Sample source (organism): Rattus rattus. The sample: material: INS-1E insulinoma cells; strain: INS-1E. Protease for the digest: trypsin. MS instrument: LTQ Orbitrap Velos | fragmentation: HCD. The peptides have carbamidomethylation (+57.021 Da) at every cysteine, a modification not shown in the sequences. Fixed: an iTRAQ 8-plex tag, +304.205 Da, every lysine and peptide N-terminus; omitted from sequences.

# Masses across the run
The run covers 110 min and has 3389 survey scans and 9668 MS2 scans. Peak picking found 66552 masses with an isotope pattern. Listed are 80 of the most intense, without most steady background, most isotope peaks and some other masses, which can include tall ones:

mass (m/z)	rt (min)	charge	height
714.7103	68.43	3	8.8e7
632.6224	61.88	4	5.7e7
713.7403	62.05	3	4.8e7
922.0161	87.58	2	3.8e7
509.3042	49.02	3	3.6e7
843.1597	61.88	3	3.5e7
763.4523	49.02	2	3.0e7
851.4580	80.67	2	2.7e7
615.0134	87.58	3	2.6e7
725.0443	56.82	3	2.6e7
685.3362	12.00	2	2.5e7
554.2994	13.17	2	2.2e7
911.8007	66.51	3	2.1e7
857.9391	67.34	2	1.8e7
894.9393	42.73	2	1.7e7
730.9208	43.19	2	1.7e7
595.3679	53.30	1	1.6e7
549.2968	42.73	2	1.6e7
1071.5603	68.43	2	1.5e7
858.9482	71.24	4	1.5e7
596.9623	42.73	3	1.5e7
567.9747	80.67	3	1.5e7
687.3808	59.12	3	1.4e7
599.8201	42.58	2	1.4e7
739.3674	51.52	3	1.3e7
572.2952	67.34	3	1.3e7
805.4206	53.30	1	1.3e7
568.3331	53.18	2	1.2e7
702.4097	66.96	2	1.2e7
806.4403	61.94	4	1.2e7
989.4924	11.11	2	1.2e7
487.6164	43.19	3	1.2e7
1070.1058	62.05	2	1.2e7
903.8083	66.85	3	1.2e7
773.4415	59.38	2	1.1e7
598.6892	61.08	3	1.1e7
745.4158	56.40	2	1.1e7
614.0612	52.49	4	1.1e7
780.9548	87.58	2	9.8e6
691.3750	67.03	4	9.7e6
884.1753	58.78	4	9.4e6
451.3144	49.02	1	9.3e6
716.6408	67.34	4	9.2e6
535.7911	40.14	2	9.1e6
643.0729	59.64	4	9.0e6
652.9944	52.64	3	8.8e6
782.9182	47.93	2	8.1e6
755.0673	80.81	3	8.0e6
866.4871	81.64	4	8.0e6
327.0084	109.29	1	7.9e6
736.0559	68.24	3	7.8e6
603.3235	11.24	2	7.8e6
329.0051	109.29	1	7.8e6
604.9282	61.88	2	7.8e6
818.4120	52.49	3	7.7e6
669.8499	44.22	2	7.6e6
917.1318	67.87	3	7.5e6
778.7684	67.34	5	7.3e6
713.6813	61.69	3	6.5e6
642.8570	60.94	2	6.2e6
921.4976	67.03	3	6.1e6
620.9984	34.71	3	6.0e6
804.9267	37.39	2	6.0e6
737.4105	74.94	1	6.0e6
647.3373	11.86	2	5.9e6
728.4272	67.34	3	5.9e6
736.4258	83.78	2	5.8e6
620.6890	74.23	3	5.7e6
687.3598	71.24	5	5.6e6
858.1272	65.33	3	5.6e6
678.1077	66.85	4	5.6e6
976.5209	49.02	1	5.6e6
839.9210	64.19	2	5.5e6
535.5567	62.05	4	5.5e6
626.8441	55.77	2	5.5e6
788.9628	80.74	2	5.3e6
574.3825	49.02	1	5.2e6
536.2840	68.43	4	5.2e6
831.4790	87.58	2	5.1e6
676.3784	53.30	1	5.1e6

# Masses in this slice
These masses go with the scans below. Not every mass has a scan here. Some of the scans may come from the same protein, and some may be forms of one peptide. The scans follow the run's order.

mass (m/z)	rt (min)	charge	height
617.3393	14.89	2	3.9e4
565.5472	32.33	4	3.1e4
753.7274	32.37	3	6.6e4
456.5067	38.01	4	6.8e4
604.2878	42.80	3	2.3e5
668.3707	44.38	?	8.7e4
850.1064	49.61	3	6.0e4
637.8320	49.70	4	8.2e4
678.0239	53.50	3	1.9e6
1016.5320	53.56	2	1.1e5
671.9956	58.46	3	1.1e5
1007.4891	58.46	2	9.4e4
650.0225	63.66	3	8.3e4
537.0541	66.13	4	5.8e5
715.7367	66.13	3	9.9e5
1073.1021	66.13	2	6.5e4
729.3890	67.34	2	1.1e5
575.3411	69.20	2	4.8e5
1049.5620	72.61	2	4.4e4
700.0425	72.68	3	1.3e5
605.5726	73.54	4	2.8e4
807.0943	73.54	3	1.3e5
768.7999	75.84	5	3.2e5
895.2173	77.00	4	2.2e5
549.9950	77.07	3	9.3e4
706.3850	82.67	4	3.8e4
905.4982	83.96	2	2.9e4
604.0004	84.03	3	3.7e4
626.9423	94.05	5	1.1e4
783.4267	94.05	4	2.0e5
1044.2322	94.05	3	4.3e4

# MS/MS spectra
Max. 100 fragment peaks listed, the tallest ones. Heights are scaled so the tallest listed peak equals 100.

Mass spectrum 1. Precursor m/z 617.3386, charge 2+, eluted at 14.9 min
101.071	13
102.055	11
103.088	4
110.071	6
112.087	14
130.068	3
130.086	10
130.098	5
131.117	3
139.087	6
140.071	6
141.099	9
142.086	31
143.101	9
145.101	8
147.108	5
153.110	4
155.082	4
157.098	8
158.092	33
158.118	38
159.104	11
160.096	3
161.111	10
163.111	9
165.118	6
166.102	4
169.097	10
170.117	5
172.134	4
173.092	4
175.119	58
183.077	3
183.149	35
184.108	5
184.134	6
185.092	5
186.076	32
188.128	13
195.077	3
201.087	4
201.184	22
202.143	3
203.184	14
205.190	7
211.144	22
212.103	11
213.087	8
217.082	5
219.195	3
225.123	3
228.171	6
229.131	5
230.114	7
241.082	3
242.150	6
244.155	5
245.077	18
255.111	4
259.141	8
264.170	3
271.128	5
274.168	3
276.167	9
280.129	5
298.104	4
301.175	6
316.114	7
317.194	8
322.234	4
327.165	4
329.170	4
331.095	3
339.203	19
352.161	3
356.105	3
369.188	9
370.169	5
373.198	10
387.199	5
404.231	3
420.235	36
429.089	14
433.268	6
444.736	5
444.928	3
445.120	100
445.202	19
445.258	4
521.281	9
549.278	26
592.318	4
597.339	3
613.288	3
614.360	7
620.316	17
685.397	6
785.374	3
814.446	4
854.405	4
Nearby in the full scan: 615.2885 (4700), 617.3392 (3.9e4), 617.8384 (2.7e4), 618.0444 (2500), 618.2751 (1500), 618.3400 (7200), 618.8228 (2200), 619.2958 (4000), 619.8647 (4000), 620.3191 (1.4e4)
Leading candidate: DEAPLQTR
Assignment confidence: 99%
Other candidates: nothing close
Protein: HEXIM P-TEFb complex subunit 2 (Hexim2, A6HJQ2, Rattus norvegicus)
Fragment ions:
* 101.071 = imm(Q)
* 102.055 = imm(E)
* 112.087 = imm(R-NH3)
* 158.092 = y1-NH3
* 175.119 = y1
* 259.141 = y2-NH3
* 276.167 = y2
* 339.203 = internal PLQ
* 387.199 = y3-NH3
* 404.231 = y3
* 420.235 = b1
* 521.281 = a2
* 549.278 = b2
* 592.318 = a3
* 597.339 = y5-NH3
* 614.360 = y5
* 620.316 = b3
* 685.397 = y6
* 814.446 = y7

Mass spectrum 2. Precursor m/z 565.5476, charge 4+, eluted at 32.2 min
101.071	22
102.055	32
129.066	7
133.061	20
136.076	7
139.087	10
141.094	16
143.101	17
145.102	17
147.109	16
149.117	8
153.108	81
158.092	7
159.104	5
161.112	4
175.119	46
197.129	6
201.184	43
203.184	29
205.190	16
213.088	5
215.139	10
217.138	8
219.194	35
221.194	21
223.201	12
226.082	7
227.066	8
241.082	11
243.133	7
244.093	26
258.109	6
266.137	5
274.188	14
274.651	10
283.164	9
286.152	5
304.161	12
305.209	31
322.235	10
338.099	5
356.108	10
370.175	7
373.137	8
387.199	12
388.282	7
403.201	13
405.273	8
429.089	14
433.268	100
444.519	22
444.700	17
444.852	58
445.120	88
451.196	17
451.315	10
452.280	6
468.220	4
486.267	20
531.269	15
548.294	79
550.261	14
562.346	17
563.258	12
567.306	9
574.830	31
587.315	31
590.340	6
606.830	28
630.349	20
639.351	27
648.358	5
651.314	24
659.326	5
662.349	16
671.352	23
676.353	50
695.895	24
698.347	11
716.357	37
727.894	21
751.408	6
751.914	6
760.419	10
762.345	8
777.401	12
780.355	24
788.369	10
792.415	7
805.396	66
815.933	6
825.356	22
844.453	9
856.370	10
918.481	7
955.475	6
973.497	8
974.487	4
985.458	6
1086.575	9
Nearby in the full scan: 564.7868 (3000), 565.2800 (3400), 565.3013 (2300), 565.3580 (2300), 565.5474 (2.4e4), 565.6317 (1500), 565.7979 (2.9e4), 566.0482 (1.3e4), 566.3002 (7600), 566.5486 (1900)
Leading candidate: QDQELEKETVM(ox)ER
Assignment confidence: 99%
Other candidates: nothing close
Protein: ATP-binding cassette sub-family C member 8 (Abcc8, Q09429, Rattus norvegicus)
Fragment ions:
* 101.071 = imm(Q)
* 102.055 = imm(E)
* 158.092 = y1-NH3
* 175.119 = y1
* 286.152 = y2-H2O
* 304.161 = y2
* 305.209 = tag ion
* 373.137 = internal DQE
* 387.199 = y3-CH4SO
* 405.273 = a1
* 433.268 = b1
* 451.196 = y3
* 486.267 = y4-CH4SO
* 531.269 = b2-NH3
* 548.294 = b2
* 550.261 = y4
* 574.830 = y7-CH4SO²⁺
* 587.315 = y5-CH4SO
* 606.830 = y7²⁺
* 639.351 = y8-CH4SO²⁺
* 648.358 = a3
* 651.314 = y5
* 659.326 = b3-NH3
* 662.349 = y8-H2O²⁺
* 671.352 = y8²⁺
* 676.353 = b3
* 695.895 = y9-CH4SO²⁺
* 716.357 = y6-CH4SO
* 727.894 = y9²⁺
* 760.419 = y10-CH4SO²⁺
* 762.345 = y6-H2O
* 777.401 = a4
* 780.355 = y6
* 788.369 = b4-NH3
* 792.415 = y10²⁺
* 805.396 = b4
* 918.481 = b5

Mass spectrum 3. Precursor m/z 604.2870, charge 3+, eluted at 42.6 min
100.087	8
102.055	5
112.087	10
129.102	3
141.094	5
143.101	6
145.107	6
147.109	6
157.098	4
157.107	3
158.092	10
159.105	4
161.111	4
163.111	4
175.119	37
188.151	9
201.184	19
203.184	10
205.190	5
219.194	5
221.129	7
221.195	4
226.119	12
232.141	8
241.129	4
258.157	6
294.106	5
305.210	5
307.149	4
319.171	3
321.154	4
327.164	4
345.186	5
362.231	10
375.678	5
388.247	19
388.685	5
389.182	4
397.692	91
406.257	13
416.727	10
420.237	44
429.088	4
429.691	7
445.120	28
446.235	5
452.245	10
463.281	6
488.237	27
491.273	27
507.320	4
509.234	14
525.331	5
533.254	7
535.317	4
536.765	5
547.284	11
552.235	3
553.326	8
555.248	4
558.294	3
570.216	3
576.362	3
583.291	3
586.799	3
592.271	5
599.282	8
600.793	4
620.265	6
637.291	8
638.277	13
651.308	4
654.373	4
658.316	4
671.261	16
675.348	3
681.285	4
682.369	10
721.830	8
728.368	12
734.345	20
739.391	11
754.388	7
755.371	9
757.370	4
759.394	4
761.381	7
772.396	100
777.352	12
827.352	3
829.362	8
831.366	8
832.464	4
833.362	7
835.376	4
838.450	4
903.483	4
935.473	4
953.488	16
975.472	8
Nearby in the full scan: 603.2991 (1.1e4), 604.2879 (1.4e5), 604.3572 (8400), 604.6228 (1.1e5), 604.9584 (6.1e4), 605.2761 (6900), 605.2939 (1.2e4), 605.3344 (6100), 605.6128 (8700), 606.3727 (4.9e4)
Leading candidate: TMDSTIM(ox)GTAYSGR
Assignment confidence: 40%
Other candidates: nothing close
Protein: RCG54421 (rCG_54421, A6J8G8, Rattus norvegicus), if the peptide is right
Fragment ions:
* 112.087 = imm(R-NH3)
* 157.107 = y1-H2O
* 158.092 = y1-NH3
* 175.119 = y1
* 232.141 = y2
* 305.210 = tag ion
* 319.171 = y3
* 397.692 = y8-CH4SO²⁺
* 406.257 = b1
* 429.691 = y8²⁺
* 536.765 = y10²⁺
* 637.291 = y6-NH3
* 935.473 = b6-H2O
* 953.488 = b6

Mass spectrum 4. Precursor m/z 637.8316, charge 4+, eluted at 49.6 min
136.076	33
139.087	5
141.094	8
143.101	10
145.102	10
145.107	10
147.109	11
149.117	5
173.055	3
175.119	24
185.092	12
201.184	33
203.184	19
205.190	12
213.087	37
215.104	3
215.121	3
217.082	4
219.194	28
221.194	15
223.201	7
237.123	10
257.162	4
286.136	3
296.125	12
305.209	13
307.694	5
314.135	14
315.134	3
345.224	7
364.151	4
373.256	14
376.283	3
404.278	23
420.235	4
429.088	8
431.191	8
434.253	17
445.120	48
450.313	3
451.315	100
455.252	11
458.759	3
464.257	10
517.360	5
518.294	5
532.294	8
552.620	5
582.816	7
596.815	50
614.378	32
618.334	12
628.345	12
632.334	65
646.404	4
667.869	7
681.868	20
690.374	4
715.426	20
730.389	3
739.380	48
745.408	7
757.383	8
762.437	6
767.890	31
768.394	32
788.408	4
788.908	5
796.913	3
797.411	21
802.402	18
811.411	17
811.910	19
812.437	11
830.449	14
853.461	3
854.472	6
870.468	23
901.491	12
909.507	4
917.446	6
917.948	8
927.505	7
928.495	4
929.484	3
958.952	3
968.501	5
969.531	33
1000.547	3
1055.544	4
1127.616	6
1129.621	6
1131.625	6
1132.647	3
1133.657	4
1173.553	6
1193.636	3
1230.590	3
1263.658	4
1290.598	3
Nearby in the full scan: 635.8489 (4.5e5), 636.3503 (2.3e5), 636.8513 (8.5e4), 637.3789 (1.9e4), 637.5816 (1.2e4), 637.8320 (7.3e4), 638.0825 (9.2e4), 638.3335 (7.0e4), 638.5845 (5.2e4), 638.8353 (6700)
Leading candidate: ETARPGFEAVDGSPDTYK
Assignment confidence: 99%
Other candidates: nothing close
Protein: Golgi brefeldin A resistant guanine nucleotide exchange factor 1 (Gbf1, F1M8X9, Rattus norvegicus)
Fragment ions:
* 136.076 = imm(Y)
* 173.055 = internal DG
* 185.092 = internal SP
* 213.087 = internal PD
* 215.104 = internal VD
* 217.082 = internal DT
* 286.136 = internal AVD
* 296.125 = internal PDT-H2O
* 305.209 = tag ion
* 307.694 = y2²⁺
* 314.135 = internal PDT
* 315.134 = internal PDT 13C
* 431.191 = internal PGFE
* 434.253 = b1
* 451.315 = y1
* 455.252 = y5-H2O²⁺
* 458.759 = b6²⁺
* 464.257 = y5²⁺
* 532.294 = b7²⁺
* 596.815 = b8²⁺
* 614.378 = y2
* 632.334 = b9²⁺
* 681.868 = b10²⁺
* 715.426 = y3
* 739.380 = b11²⁺
* 745.408 = b4-NH3
* 762.437 = b4
* 767.890 = b12²⁺
* 768.394 = b12²⁺ 13C
* 802.402 = b13-H2O²⁺
* 811.411 = b13²⁺
* 811.910 = b13²⁺ 13C
* 812.437 = y4-H2O
* 830.449 = y4
* 917.446 = b15²⁺
* 917.948 = b15²⁺ 13C
* 927.505 = y5
* 928.495 = y5 13C
* 929.484 = y5 13C2
* 1263.658 = b9

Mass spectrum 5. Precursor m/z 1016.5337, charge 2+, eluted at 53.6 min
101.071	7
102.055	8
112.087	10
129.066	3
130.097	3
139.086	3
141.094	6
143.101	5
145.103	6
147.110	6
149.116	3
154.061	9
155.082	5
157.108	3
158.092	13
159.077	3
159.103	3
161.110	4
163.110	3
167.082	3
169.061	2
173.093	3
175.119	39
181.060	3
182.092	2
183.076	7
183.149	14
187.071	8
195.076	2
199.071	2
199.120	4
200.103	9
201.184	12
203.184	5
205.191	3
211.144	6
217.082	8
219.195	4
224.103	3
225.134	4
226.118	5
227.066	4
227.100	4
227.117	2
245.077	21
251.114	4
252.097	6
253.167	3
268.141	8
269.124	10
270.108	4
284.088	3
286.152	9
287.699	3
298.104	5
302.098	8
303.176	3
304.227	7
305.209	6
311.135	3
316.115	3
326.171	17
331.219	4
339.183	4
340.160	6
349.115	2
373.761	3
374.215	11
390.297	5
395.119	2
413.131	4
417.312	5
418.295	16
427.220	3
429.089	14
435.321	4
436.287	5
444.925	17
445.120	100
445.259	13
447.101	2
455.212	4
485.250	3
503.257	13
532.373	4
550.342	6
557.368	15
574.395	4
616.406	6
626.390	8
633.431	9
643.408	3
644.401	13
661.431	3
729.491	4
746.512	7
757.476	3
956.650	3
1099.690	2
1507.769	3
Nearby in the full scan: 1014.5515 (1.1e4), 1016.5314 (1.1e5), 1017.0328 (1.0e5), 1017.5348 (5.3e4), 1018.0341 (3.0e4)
Leading candidate: LRSIPLDEGEDEAQR
Assignment confidence: 99%
Other candidates: nothing close
Protein: a variant or close relative of Cytoplasmic dynein 1 heavy chain 1 (Dync1h1, P38650, Rattus norvegicus)
Fragment ions:
* 101.071 = imm(Q)
* 102.055 = imm(E)
* 112.087 = imm(R-NH3)
* 157.108 = y1-H2O
* 158.092 = y1-NH3
* 175.119 = y1
* 284.088 = internal DEG-H2O
* 286.152 = y2-NH3
* 298.104 = internal EGE-H2O
* 302.098 = internal DEG
* 303.176 = y2
* 305.209 = tag ion
* 316.115 = internal EGE
* 326.171 = internal PLD
* 374.215 = y3
* 390.297 = a1
* 418.295 = b1
* 455.212 = internal PLDE
* 485.250 = y4-H2O
* 503.257 = y4
* 550.342 = b7²⁺
* 557.368 = b2-NH3
* 574.395 = b2
* 633.431 = a3
* 644.401 = b3-NH3
* 661.431 = b3
* 1099.690 = b7

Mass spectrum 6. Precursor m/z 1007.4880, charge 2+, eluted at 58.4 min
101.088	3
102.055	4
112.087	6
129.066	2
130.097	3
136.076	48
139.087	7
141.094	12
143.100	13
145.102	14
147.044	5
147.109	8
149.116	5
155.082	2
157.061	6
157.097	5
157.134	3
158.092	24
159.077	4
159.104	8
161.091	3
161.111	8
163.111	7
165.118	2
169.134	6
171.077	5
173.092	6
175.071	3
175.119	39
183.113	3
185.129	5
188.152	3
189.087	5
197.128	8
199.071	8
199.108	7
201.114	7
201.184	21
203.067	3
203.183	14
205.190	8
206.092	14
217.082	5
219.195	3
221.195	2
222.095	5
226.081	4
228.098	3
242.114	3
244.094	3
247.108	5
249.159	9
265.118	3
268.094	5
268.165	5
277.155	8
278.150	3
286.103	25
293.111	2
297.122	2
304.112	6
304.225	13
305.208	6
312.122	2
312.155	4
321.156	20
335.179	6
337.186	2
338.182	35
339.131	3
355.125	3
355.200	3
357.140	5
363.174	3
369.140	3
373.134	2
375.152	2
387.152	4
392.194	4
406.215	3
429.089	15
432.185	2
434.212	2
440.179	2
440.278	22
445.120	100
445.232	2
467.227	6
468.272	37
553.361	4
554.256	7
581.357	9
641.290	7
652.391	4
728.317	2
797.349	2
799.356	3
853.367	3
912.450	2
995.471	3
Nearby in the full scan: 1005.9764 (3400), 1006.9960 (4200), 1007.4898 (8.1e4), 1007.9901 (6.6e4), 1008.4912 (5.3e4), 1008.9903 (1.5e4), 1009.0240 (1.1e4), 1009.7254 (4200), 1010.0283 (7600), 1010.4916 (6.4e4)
Leading candidate: YLATSDM(ox)LASSSEYR
Assignment confidence: 99%
Other candidates: nothing close
Protein: Endoplasmic reticulum metallopeptidase 1 (Ermp1, Q6UPR8, Rattus norvegicus)
Fragment ions:
* 102.055 = imm(E)
* 112.087 = imm(R-NH3)
* 136.076 = imm(Y)
* 158.092 = y1-NH3
* 175.119 = y1
* 286.103 = internal TSD-H2O
* 304.112 = internal TSD
* 305.208 = tag ion
* 321.156 = y2-NH3
* 338.182 = y2
* 375.152 = internal ATSD
* 440.278 = a1
* 467.227 = y3
* 468.272 = b1
* 553.361 = a2
* 554.256 = y4
* 581.357 = b2
* 641.290 = y5
* 652.391 = b3
* 728.317 = y6
* 799.356 = y7
* 912.450 = y8
* 995.471 = y9-CH4SO

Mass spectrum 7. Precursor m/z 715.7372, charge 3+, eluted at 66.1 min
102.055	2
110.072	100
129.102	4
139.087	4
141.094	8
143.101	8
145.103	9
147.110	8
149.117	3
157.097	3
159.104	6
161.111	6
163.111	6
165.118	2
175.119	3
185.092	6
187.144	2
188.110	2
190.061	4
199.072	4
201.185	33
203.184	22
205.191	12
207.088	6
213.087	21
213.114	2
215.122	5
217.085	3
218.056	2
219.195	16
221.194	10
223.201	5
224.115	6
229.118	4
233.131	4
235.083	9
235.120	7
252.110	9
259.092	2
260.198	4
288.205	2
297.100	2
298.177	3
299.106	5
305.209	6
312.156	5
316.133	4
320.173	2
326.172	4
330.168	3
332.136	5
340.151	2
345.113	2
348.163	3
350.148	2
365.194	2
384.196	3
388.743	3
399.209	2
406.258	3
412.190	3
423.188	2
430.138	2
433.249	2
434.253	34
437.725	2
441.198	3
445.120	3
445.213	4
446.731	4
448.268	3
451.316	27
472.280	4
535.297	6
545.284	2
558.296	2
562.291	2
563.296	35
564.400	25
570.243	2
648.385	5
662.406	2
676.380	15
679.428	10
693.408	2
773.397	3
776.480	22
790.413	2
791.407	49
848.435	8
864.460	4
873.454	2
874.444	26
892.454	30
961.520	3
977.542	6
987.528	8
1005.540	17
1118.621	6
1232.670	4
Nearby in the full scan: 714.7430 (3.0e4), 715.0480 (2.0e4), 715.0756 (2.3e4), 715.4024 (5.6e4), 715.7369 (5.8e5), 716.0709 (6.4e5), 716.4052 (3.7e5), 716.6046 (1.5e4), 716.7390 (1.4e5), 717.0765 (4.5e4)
Leading candidate: EELDTLLNHPDIK
Assignment confidence: 99%
Other candidates: nothing close
Protein: ADP-ribosylation factor-like protein 6 (Arl6, A0ABK0LT77, Rattus norvegicus)
Fragment ions:
* 102.055 = imm(E)
* 110.072 = imm(H)
* 185.092 = internal PD-CO
* 199.072 = internal DT-H2O
* 213.087 = internal PD
* 217.085 = internal DT
* 224.115 = internal NH-CO
* 229.118 = internal LD
* 235.120 = internal HP
* 252.110 = internal NH
* 305.209 = tag ion
* 312.156 = internal LDT-H2O
* 326.172 = internal PDI
* 330.168 = internal LDT
* 350.148 = internal HPD
* 365.194 = internal LNH
* 388.743 = y4²⁺
* 406.258 = a1
* 434.253 = b1
* 448.268 = y5-H2O²⁺
* 451.316 = y1
* 535.297 = a2
* 545.284 = b2-H2O
* 563.296 = b2
* 564.400 = y2
* 648.385 = a3
* 662.406 = y3-NH3
* 676.380 = b3
* 679.428 = y3
* 773.397 = b4-H2O
* 776.480 = y4
* 791.407 = b4
* 864.460 = a5
* 874.444 = b5-H2O
* 892.454 = b5
* 977.542 = a6
* 987.528 = b6-H2O
* 1005.540 = b6
* 1118.621 = b7
* 1232.670 = b8

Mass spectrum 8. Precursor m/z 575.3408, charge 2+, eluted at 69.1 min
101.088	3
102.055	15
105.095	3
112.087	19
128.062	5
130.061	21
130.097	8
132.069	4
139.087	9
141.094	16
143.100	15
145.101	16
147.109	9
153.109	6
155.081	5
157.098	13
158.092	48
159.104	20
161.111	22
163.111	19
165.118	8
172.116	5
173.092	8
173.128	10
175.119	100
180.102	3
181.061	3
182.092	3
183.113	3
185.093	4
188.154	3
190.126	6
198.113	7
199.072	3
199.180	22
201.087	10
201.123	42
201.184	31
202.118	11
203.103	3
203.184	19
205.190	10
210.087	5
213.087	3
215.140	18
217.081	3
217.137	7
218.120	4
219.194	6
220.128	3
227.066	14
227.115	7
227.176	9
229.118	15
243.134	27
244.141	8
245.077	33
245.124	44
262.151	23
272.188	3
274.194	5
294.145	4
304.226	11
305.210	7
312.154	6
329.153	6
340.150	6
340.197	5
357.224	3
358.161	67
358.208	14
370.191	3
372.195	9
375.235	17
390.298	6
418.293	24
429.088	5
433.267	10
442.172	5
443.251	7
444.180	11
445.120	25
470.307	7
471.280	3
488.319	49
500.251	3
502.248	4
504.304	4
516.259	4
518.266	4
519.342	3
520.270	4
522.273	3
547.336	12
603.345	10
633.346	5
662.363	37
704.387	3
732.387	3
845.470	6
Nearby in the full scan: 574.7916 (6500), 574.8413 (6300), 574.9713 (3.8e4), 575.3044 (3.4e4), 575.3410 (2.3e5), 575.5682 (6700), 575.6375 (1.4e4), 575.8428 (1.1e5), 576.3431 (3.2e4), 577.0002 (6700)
Leading candidate: LEDILSR
Assignment confidence: 90%
Other candidates: nothing close
Protein: E3 ubiquitin-protein ligase (Hectd1, D3ZLS5, Rattus norvegicus)
Fragment ions:
* 102.055 = imm(E)
* 112.087 = imm(R-NH3)
* 158.092 = y1-NH3
* 175.119 = y1
* 244.141 = y2-H2O
* 245.124 = y2-NH3
* 262.151 = y2
* 305.210 = tag ion
* 340.150 = internal EDI-H2O
* 357.224 = y3-H2O
* 358.161 = internal EDI
* 358.208 = y3-NH3
* 375.235 = y3
* 390.298 = a1
* 418.293 = b1
* 470.307 = y4-H2O
* 488.319 = y4
* 519.342 = a2
* 547.336 = b2
* 603.345 = y5
* 662.363 = b3
* 732.387 = y6

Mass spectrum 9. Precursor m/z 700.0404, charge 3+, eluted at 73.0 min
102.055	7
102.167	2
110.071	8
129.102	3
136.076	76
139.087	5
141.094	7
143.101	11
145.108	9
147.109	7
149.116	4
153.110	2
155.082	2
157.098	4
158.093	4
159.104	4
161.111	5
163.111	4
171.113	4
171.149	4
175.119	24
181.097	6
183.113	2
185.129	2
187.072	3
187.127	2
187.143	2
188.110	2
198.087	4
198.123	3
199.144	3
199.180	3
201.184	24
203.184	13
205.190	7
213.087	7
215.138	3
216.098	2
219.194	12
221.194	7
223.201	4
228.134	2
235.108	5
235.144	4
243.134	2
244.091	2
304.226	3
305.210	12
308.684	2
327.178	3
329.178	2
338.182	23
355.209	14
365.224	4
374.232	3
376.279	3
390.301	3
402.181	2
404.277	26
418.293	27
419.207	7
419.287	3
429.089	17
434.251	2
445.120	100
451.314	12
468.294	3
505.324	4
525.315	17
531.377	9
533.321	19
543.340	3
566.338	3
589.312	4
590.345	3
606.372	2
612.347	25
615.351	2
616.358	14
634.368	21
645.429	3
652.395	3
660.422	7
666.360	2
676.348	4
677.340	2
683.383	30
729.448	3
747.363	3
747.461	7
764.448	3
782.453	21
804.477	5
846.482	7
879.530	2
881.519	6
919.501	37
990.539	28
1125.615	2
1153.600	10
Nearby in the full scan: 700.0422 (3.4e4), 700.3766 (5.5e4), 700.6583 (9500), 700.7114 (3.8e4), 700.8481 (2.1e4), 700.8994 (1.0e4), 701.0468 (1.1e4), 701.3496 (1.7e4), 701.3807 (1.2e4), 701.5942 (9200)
Leading candidate: VETIGDAYVVASGLPM(ox)R
Assignment confidence: 99%
Other candidates: nothing close
Protein: Guanylyl cyclase C (Gucy2c, P23897, Rattus norvegicus)
Fragment ions:
* 102.055 = imm(E)
* 136.076 = imm(Y)
* 158.093 = y1-NH3
* 175.119 = y1
* 198.087 = internal ASG-H2O
* 216.098 = internal ASG
* 244.091 = internal GDA
* 305.210 = tag ion
* 329.178 = internal ASGL
* 355.209 = y3-CH4SO
* 376.279 = a1
* 402.181 = y3-NH3
* 404.277 = b1
* 419.207 = y3
* 468.294 = y4-CH4SO
* 505.324 = a2
* 525.315 = y5-CH4SO
* 533.321 = b2
* 589.312 = y5
* 606.372 = a3
* 612.347 = y6-CH4SO
* 616.358 = b3-H2O
* 634.368 = b3
* 676.348 = y6
* 677.340 = y6 13C
* 683.383 = y7-CH4SO
* 729.448 = b4-H2O
* 747.461 = b4
* 782.453 = y8-CH4SO
* 804.477 = b5
* 881.519 = y9-CH4SO
* 919.501 = b6
* 990.539 = b7
* 1125.615 = a8
* 1153.600 = b8

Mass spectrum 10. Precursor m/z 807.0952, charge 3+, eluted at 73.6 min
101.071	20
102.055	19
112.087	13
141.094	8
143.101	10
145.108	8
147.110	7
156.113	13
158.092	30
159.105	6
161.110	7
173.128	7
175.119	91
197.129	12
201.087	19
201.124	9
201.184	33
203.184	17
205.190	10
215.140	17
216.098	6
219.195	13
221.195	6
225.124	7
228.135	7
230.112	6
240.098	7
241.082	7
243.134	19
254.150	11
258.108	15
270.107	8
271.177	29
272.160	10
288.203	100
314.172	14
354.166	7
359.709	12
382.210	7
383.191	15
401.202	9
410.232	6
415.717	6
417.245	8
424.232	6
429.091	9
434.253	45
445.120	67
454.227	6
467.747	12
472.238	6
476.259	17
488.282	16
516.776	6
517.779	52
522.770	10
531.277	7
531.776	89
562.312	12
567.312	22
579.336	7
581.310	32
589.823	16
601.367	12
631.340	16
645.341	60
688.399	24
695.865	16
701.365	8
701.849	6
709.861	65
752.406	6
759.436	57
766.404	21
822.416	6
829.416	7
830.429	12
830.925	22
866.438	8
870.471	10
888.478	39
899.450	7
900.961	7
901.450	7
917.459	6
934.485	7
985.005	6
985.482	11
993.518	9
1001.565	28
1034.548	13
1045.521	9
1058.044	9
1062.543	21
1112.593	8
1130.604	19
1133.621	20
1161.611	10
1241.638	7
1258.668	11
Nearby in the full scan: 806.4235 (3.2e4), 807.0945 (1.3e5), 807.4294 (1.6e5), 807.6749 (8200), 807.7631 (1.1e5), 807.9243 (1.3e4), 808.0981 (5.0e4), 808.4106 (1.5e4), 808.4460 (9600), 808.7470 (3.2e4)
Leading candidate: EQRESQVQELEASLAELR
Assignment confidence: 99%
Other candidates: nothing close
Protein: Golgin subfamily A member 2 (Golga2, Q62839, Rattus norvegicus)
Fragment ions:
* 101.071 = imm(Q)
* 102.055 = imm(E)
* 112.087 = imm(R-NH3)
* 158.092 = y1-NH3
* 173.128 = internal SL-CO
* 175.119 = y1
* 201.087 = internal EA
* 201.124 = internal SL
* 215.140 = internal EL-CO
* 216.098 = internal SQ
* 225.124 = internal EL-H2O
* 228.135 = internal QV
* 230.112 = internal QE-CO
* 240.098 = internal QE-H2O
* 243.134 = internal EL
* 254.150 = internal ASL-H2O
* 258.108 = internal QE
* 271.177 = y2-NH3
* 272.160 = internal ASL
* 288.203 = y2
* 314.172 = internal LEA
* 359.709 = b3²⁺
* 401.202 = internal LEAS
* 415.717 = b4-NH3²⁺
* 417.245 = y3
* 424.232 = b4²⁺
* 434.253 = b1
* 467.747 = b5²⁺
* 488.282 = y4
* 522.770 = b6-H2O²⁺
* 531.776 = b6²⁺
* 562.312 = b2
* 581.310 = b7²⁺
* 601.367 = y5
* 645.341 = b8²⁺
* 688.399 = y6
* 709.861 = b9²⁺
* 759.436 = y7
* 766.404 = b10²⁺
* 822.416 = b11-NH3²⁺
* 830.429 = b4-NH3
* 830.925 = b11²⁺
* 866.438 = b12²⁺
* 870.471 = y8-H2O
* 888.478 = y8
* 900.961 = b13-H2O²⁺
* 901.450 = b13-NH3²⁺
* 917.459 = b5-NH3
* 934.485 = b5
* 985.005 = y17-NH3²⁺
* 993.518 = y17²⁺
* 1001.565 = y9
* 1034.548 = a6
* 1045.521 = b6-NH3
* 1062.543 = b6
* 1112.593 = y10-H2O
* 1130.604 = y10
* 1133.621 = a7
* 1161.611 = b7
* 1241.638 = y11-NH3
* 1258.668 = y11

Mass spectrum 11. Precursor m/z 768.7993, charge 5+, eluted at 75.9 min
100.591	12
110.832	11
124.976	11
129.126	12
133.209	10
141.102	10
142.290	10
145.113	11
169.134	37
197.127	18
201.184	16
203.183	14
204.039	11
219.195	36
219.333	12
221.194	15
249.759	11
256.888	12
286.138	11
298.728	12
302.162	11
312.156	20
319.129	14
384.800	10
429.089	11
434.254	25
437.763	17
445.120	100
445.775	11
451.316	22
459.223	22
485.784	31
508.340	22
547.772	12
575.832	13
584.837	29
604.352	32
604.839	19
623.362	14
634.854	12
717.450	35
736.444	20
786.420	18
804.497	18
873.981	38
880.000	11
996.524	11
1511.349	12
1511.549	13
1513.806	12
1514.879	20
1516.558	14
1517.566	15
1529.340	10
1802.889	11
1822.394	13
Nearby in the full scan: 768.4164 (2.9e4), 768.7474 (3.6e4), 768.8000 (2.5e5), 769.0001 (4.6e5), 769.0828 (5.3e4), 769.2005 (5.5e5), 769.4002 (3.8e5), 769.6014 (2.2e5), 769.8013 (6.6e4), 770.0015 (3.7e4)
Leading candidate: EGLLSM(ox)ANAGPNTN(deam)GSQFFITTVPTPHLDGK
Assignment confidence: 60%
Other candidates: EGLLSM(ox)AN(deam)AGPNTNGSQFFITTVPTPHLDGK (15%); EGLLSM(ox)ANAGPN(deam)TNGSQFFITTVPTPHLDGK (10%)
Protein: Peptidyl-prolyl cis-trans isomerase D (Ppid, Q6DGG0, Rattus norvegicus)
Fragment ions (best match):
* 286.138 = internal LDG
* 434.254 = b1
* 451.316 = y1
* 485.784 = y6²⁺
* 508.340 = y2
* 575.832 = y8-H2O²⁺
* 584.837 = y8²⁺
* 604.352 = b3
* 623.362 = y3
* 717.450 = b4
* 736.444 = y4
* 804.497 = b5

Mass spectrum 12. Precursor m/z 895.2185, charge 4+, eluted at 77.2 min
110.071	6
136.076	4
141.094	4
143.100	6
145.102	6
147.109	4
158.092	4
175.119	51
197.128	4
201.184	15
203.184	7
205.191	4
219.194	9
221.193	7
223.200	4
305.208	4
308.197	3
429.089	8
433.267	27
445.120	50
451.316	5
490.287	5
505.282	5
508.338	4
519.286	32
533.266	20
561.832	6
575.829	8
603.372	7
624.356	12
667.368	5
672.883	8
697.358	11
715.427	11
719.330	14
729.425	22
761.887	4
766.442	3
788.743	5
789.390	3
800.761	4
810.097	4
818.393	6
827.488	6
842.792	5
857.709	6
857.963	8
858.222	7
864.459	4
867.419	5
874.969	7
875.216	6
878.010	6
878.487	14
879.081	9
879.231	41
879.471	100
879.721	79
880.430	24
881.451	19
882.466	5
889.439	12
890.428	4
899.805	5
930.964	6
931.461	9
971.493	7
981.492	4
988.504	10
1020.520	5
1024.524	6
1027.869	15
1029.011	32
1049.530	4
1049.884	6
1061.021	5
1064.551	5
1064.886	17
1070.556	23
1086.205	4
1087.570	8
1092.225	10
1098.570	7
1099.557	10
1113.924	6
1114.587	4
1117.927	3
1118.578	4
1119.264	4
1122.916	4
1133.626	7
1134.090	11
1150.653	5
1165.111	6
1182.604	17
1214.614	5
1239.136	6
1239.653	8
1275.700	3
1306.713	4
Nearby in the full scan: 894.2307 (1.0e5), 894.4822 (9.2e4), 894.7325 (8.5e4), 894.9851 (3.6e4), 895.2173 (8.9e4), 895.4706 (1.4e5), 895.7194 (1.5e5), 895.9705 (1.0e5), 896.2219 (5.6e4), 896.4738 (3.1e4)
Leading candidate: QGLYDRLPPLPVTP(ox)GMEGAGVVVAVGEGVSDR with a sodium ion in place of a proton (+21.982 Da); the site is not settled
Assignment confidence: 60%
Other candidates: QGLYDRLPPLPVTPGM(ox)EGAGVVVAVGEGVSDR plus a sodium ion in place of a proton (+21.982 Da), site not determined (30%)
Same sequence; the site is what is uncertain.
Protein: Synaptic vesicle membrane protein VAT-1 homolog (Vat1, Q3MIE4, Rattus norvegicus)
Fragment ions (best match):
* 136.076 = imm(Y)
* 158.092 = y1-NH3
* 175.119 = y1
* 305.208 = tag ion
* 308.197 = internal LPP
* 433.267 = b1
* 490.287 = b2
* 519.286 = b6²⁺
* 533.266 = y5
* 575.829 = b7²⁺
* 603.372 = b3
* 624.356 = b8²⁺
* 672.883 = b9²⁺
* 719.330 = y7
* 729.425 = b10²⁺
* 761.887 = y16²⁺
* 766.442 = b4
* 818.393 = y8
* 827.488 = b12²⁺
* 878.010 = b13²⁺
* 889.439 = y9
* 890.428 = y9 13C
* 899.805 = y27³⁺
* 971.493 = y10-NH3
* 988.504 = y10
* 1061.021 = y22²⁺
* 1070.556 = y11-NH3
* 1087.570 = y11
* 1133.626 = b7-NH3
* 1150.653 = b7
* 1214.614 = y25²⁺

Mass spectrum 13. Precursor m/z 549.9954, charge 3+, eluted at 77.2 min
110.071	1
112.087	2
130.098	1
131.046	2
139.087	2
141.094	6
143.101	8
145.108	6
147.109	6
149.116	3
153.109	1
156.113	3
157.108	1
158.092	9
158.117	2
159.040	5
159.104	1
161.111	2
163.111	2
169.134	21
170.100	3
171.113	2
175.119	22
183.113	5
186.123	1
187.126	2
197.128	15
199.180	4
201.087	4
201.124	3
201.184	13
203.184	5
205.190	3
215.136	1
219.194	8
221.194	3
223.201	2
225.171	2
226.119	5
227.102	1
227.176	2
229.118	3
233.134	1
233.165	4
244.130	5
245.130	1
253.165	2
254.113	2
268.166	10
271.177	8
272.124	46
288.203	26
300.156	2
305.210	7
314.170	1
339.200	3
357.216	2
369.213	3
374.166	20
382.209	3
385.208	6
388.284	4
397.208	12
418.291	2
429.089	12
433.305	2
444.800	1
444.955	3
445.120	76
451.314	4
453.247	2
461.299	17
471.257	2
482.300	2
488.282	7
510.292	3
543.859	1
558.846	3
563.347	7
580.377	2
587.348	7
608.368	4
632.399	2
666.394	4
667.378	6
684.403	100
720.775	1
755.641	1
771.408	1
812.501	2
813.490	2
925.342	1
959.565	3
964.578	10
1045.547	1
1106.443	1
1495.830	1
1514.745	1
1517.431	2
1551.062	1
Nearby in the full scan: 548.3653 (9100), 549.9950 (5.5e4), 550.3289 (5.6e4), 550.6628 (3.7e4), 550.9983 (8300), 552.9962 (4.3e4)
Leading candidate: unassigned

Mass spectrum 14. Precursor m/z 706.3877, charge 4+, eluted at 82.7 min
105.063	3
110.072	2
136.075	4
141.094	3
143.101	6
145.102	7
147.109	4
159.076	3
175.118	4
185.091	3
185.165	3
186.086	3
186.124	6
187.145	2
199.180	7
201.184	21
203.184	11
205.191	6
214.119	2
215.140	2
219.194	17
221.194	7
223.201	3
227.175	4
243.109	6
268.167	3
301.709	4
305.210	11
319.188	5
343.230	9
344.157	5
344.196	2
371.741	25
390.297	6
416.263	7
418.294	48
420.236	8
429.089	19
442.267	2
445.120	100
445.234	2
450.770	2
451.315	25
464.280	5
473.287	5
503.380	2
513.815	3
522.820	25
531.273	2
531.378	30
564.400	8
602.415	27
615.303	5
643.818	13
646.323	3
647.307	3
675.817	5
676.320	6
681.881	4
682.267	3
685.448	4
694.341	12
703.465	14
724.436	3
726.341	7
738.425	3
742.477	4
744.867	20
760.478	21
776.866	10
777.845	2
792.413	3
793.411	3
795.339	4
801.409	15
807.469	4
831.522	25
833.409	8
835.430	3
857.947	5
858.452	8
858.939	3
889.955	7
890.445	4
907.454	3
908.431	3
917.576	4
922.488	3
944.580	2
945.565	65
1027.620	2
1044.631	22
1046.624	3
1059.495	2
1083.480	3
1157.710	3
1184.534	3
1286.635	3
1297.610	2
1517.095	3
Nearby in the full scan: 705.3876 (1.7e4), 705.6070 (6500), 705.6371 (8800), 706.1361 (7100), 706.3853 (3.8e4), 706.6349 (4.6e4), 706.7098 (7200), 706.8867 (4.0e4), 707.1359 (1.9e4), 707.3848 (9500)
Leading candidate: ILATGANVILTTGGIDDM(ox)CLK plus a sodium ion in place of a proton (+21.982 Da), site not determined
Assignment confidence: 90%
Other candidates: nothing close
Protein: T-complex protein 1 subunit alpha (Tcp1, P28480, Rattus norvegicus)
Fragment ions:
* 243.109 = internal GAN
* 305.210 = tag ion
* 344.157 = internal TGAN
* 390.297 = a1
* 418.294 = b1
* 451.315 = y1
* 503.380 = a2
* 531.378 = b2
* 564.400 = y2
* 602.415 = b3
* 615.303 = y8-CH4SO²⁺
* 643.818 = y9-CH4SO²⁺
* 647.307 = y8²⁺
* 675.817 = y9²⁺
* 676.320 = y9²⁺ 13C
* 685.448 = b4-H2O
* 694.341 = y10-CH4SO²⁺
* 703.465 = b4
* 724.436 = y3
* 726.341 = y10²⁺
* 742.477 = b5-H2O
* 744.867 = y11-CH4SO²⁺
* 760.478 = b5
* 776.866 = y11²⁺
* 801.409 = y12-CH4SO²⁺
* 807.469 = y4-CH4SO
* 831.522 = b6
* 833.409 = y12²⁺
* 857.947 = y13-CH4SO²⁺
* 858.452 = y13-CH4SO²⁺ 13C
* 858.939 = y13-CH4SO²⁺ 13C2
* 889.955 = y13²⁺
* 890.445 = y13²⁺ 13C
* 917.576 = a7
* 945.565 = b7
* 1027.620 = b8-NH3
* 1044.631 = b8
* 1059.495 = y6-CH4SO
* 1157.710 = b9
* 1286.635 = y9-CH4SO

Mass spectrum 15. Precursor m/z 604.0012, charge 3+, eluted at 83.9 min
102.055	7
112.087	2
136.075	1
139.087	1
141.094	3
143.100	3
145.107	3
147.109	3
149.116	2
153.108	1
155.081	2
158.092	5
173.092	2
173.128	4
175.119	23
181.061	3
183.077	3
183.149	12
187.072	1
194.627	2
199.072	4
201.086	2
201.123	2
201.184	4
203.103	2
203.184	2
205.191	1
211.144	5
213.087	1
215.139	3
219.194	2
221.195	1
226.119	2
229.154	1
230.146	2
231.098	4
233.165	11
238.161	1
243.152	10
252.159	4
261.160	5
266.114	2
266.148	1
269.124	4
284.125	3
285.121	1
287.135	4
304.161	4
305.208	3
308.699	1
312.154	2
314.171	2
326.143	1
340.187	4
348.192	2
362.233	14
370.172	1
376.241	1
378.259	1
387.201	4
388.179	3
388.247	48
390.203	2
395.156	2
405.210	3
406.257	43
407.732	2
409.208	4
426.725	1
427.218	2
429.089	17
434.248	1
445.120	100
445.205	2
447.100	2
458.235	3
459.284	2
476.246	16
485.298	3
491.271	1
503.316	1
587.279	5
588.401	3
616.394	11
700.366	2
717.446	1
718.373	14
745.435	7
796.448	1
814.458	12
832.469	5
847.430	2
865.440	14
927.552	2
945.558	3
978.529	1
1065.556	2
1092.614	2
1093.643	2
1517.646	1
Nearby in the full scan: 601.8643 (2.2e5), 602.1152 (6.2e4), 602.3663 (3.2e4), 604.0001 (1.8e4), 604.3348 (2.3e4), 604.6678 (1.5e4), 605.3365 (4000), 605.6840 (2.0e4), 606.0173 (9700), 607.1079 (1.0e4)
Leading candidate: TPIESLFIEATER
Assignment confidence: 99%
Other candidates: nothing close
Protein: Myosin IXb (Myo9b, A0ABK0LIG1, Rattus norvegicus)
Fragment ions:
* 102.055 = imm(E)
* 112.087 = imm(R-NH3)
* 158.092 = y1-NH3
* 175.119 = y1
* 203.103 = y3²⁺
* 287.135 = y2-NH3
* 304.161 = y2
* 305.208 = tag ion
* 314.171 = internal IEA
* 340.187 = internal PIE
* 348.192 = internal SLF
* 378.259 = a1
* 387.201 = y3-H2O
* 388.179 = y3-NH3
* 390.203 = internal FIE
* 405.210 = y3
* 406.257 = b1
* 427.218 = internal PIES
* 458.235 = y4-H2O
* 476.246 = y4
* 485.298 = b2-H2O
* 503.316 = b2
* 587.279 = y5-H2O
* 588.401 = a3
* 616.394 = b3
* 700.366 = y6-H2O
* 717.446 = a4
* 718.373 = y6
* 745.435 = b4
* 814.458 = b5-H2O
* 832.469 = b5
* 847.430 = y7-H2O
* 865.440 = y7
* 927.552 = b6-H2O
* 945.558 = b6
* 978.529 = y8
* 1065.556 = y9
* 1092.614 = b7

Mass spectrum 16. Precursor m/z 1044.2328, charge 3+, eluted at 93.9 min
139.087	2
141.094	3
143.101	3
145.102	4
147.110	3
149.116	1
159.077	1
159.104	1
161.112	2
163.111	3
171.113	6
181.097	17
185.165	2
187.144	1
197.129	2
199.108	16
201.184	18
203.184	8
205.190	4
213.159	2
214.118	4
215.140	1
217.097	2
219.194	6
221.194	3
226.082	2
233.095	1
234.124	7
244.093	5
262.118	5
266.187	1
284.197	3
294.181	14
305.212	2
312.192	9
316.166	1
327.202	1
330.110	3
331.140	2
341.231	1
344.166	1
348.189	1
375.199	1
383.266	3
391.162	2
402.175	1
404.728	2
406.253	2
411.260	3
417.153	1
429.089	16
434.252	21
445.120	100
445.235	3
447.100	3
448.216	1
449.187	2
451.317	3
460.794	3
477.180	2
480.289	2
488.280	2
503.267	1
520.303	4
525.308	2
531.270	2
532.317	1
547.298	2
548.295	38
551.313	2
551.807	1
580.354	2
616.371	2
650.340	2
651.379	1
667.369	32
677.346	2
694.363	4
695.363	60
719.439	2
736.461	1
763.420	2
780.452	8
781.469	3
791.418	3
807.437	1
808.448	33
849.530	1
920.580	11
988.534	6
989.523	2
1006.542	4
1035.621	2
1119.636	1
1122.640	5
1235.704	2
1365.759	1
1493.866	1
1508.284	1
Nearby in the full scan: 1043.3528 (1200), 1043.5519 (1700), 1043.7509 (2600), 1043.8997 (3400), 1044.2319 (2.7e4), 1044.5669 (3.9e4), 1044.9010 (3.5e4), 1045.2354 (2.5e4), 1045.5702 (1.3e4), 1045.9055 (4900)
Leading candidate: ENFIPTIVNFSAEEISDAIREK
Assignment confidence: 99%
Other candidates: nothing close
Protein: Cytoplasmic dynein 1 heavy chain 1 (Dync1h1, P38650, Rattus norvegicus)
Fragment ions:
* 159.077 = internal SA
* 171.113 = internal PT-CO
* 181.097 = internal PT-H2O
* 185.165 = internal IV-CO
* 187.144 = internal TI-CO
* 197.129 = internal TI-H2O
* 199.108 = internal PT
* 213.159 = internal IV
* 214.118 = internal VN
* 215.140 = internal TI
* 234.124 = internal NF-CO
* 262.118 = internal NF
* 294.181 = internal IPT-H2O
* 305.212 = tag ion
* 312.192 = internal IPT
* 327.202 = internal IVN
* 341.231 = internal AIR
* 375.199 = internal NFI
* 406.253 = a1
* 411.260 = internal PTIV
* 434.252 = b1
* 448.216 = internal VNFS
* 451.317 = y1
* 460.794 = y5²⁺
* 520.303 = a2
* 525.308 = internal PTIVN
* 531.270 = b2-NH3
* 548.295 = b2
* 580.354 = y2
* 667.369 = a3
* 677.346 = b3-H2O
* 695.363 = b3
* 719.439 = y3-NH3
* 736.461 = y3
* 780.452 = a4
* 781.469 = a4 13C
* 791.418 = b4-NH3
* 808.448 = b4
* 849.530 = y4
* 920.580 = y5
* 988.534 = b6-H2O
* 989.523 = b6-NH3
* 1006.542 = b6
* 1035.621 = y6
* 1119.636 = b7
* 1122.640 = y7
* 1235.704 = y8

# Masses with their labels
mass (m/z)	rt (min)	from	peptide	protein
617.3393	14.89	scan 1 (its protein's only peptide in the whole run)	DEAPLQTR	Hexim2 (rests on one peptide)
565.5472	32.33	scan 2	QDQELEKETVM(ox)ER	Abcc8
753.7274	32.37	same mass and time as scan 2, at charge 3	QDQELEKETVM(ox)ER	Abcc8
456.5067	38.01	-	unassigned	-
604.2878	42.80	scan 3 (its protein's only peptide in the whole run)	TMDSTIM(ox)GTAYSGR (only a guess)	RCG54421 (A6J8G8), if the peptide is right (rests on one peptide)
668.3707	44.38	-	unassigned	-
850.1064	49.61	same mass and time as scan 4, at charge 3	ETARPGFEAVDGSPDTYK	Gbf1
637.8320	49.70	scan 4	ETARPGFEAVDGSPDTYK	Gbf1
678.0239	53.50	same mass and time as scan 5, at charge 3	LRSIPLDEGEDEAQR	a variant or close relative of Dync1h1
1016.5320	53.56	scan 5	LRSIPLDEGEDEAQR	a variant or close relative of Dync1h1
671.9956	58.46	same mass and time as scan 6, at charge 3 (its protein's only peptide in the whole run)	YLATSDM(ox)LASSSEYR	Ermp1 (rests on one peptide)
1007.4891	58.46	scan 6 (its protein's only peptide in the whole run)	YLATSDM(ox)LASSSEYR	Ermp1 (rests on one peptide)
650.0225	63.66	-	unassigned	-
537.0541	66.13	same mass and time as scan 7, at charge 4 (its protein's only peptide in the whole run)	EELDTLLNHPDIK	Arl6 (rests on one peptide)
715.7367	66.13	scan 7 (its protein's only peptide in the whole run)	EELDTLLNHPDIK	Arl6 (rests on one peptide)
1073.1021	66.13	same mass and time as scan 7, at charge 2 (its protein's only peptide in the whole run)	EELDTLLNHPDIK	Arl6 (rests on one peptide)
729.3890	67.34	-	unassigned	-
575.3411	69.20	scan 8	LEDILSR	Hectd1
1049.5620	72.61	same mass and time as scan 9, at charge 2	VETIGDAYVVASGLPM(ox)R	Gucy2c
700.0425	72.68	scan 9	VETIGDAYVVASGLPM(ox)R	Gucy2c
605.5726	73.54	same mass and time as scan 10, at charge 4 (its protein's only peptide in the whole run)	EQRESQVQELEASLAELR	Golga2 (rests on one peptide)
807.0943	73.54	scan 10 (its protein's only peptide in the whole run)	EQRESQVQELEASLAELR	Golga2 (rests on one peptide)
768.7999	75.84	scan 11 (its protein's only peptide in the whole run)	EGLLSM(ox)ANAGPNTN(deam)GSQFFITTVPTPHLDGK (uncertain)	Ppid (rests on one peptide)
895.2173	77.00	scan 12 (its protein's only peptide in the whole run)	QGLYDRLPPLPVTP(ox)GMEGAGVVVAVGEGVSDR with a sodium ion in place of a proton (+21.982 Da) (unlocalised) (site uncertain)	Vat1 (rests on one peptide)
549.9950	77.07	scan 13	unassigned	-
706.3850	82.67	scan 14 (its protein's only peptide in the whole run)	ILATGANVILTTGGIDDM(ox)CLK + a sodium ion in place of a proton (+21.982 Da) (site open)	Tcp1 (rests on one peptide)
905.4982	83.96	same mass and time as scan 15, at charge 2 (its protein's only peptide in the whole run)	TPIESLFIEATER	Myo9b (rests on one peptide)
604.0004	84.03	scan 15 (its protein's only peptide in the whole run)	TPIESLFIEATER	Myo9b (rests on one peptide)
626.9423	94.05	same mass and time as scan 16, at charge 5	ENFIPTIVNFSAEEISDAIREK	Dync1h1
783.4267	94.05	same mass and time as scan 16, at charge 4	ENFIPTIVNFSAEEISDAIREK	Dync1h1
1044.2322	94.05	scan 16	ENFIPTIVNFSAEEISDAIREK	Dync1h1

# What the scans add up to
- Scans 5 and 16: 2 peptides of Cytoplasmic dynein 1 heavy chain 1 (Dync1h1, P38650, Rattus norvegicus) or of its close relatives.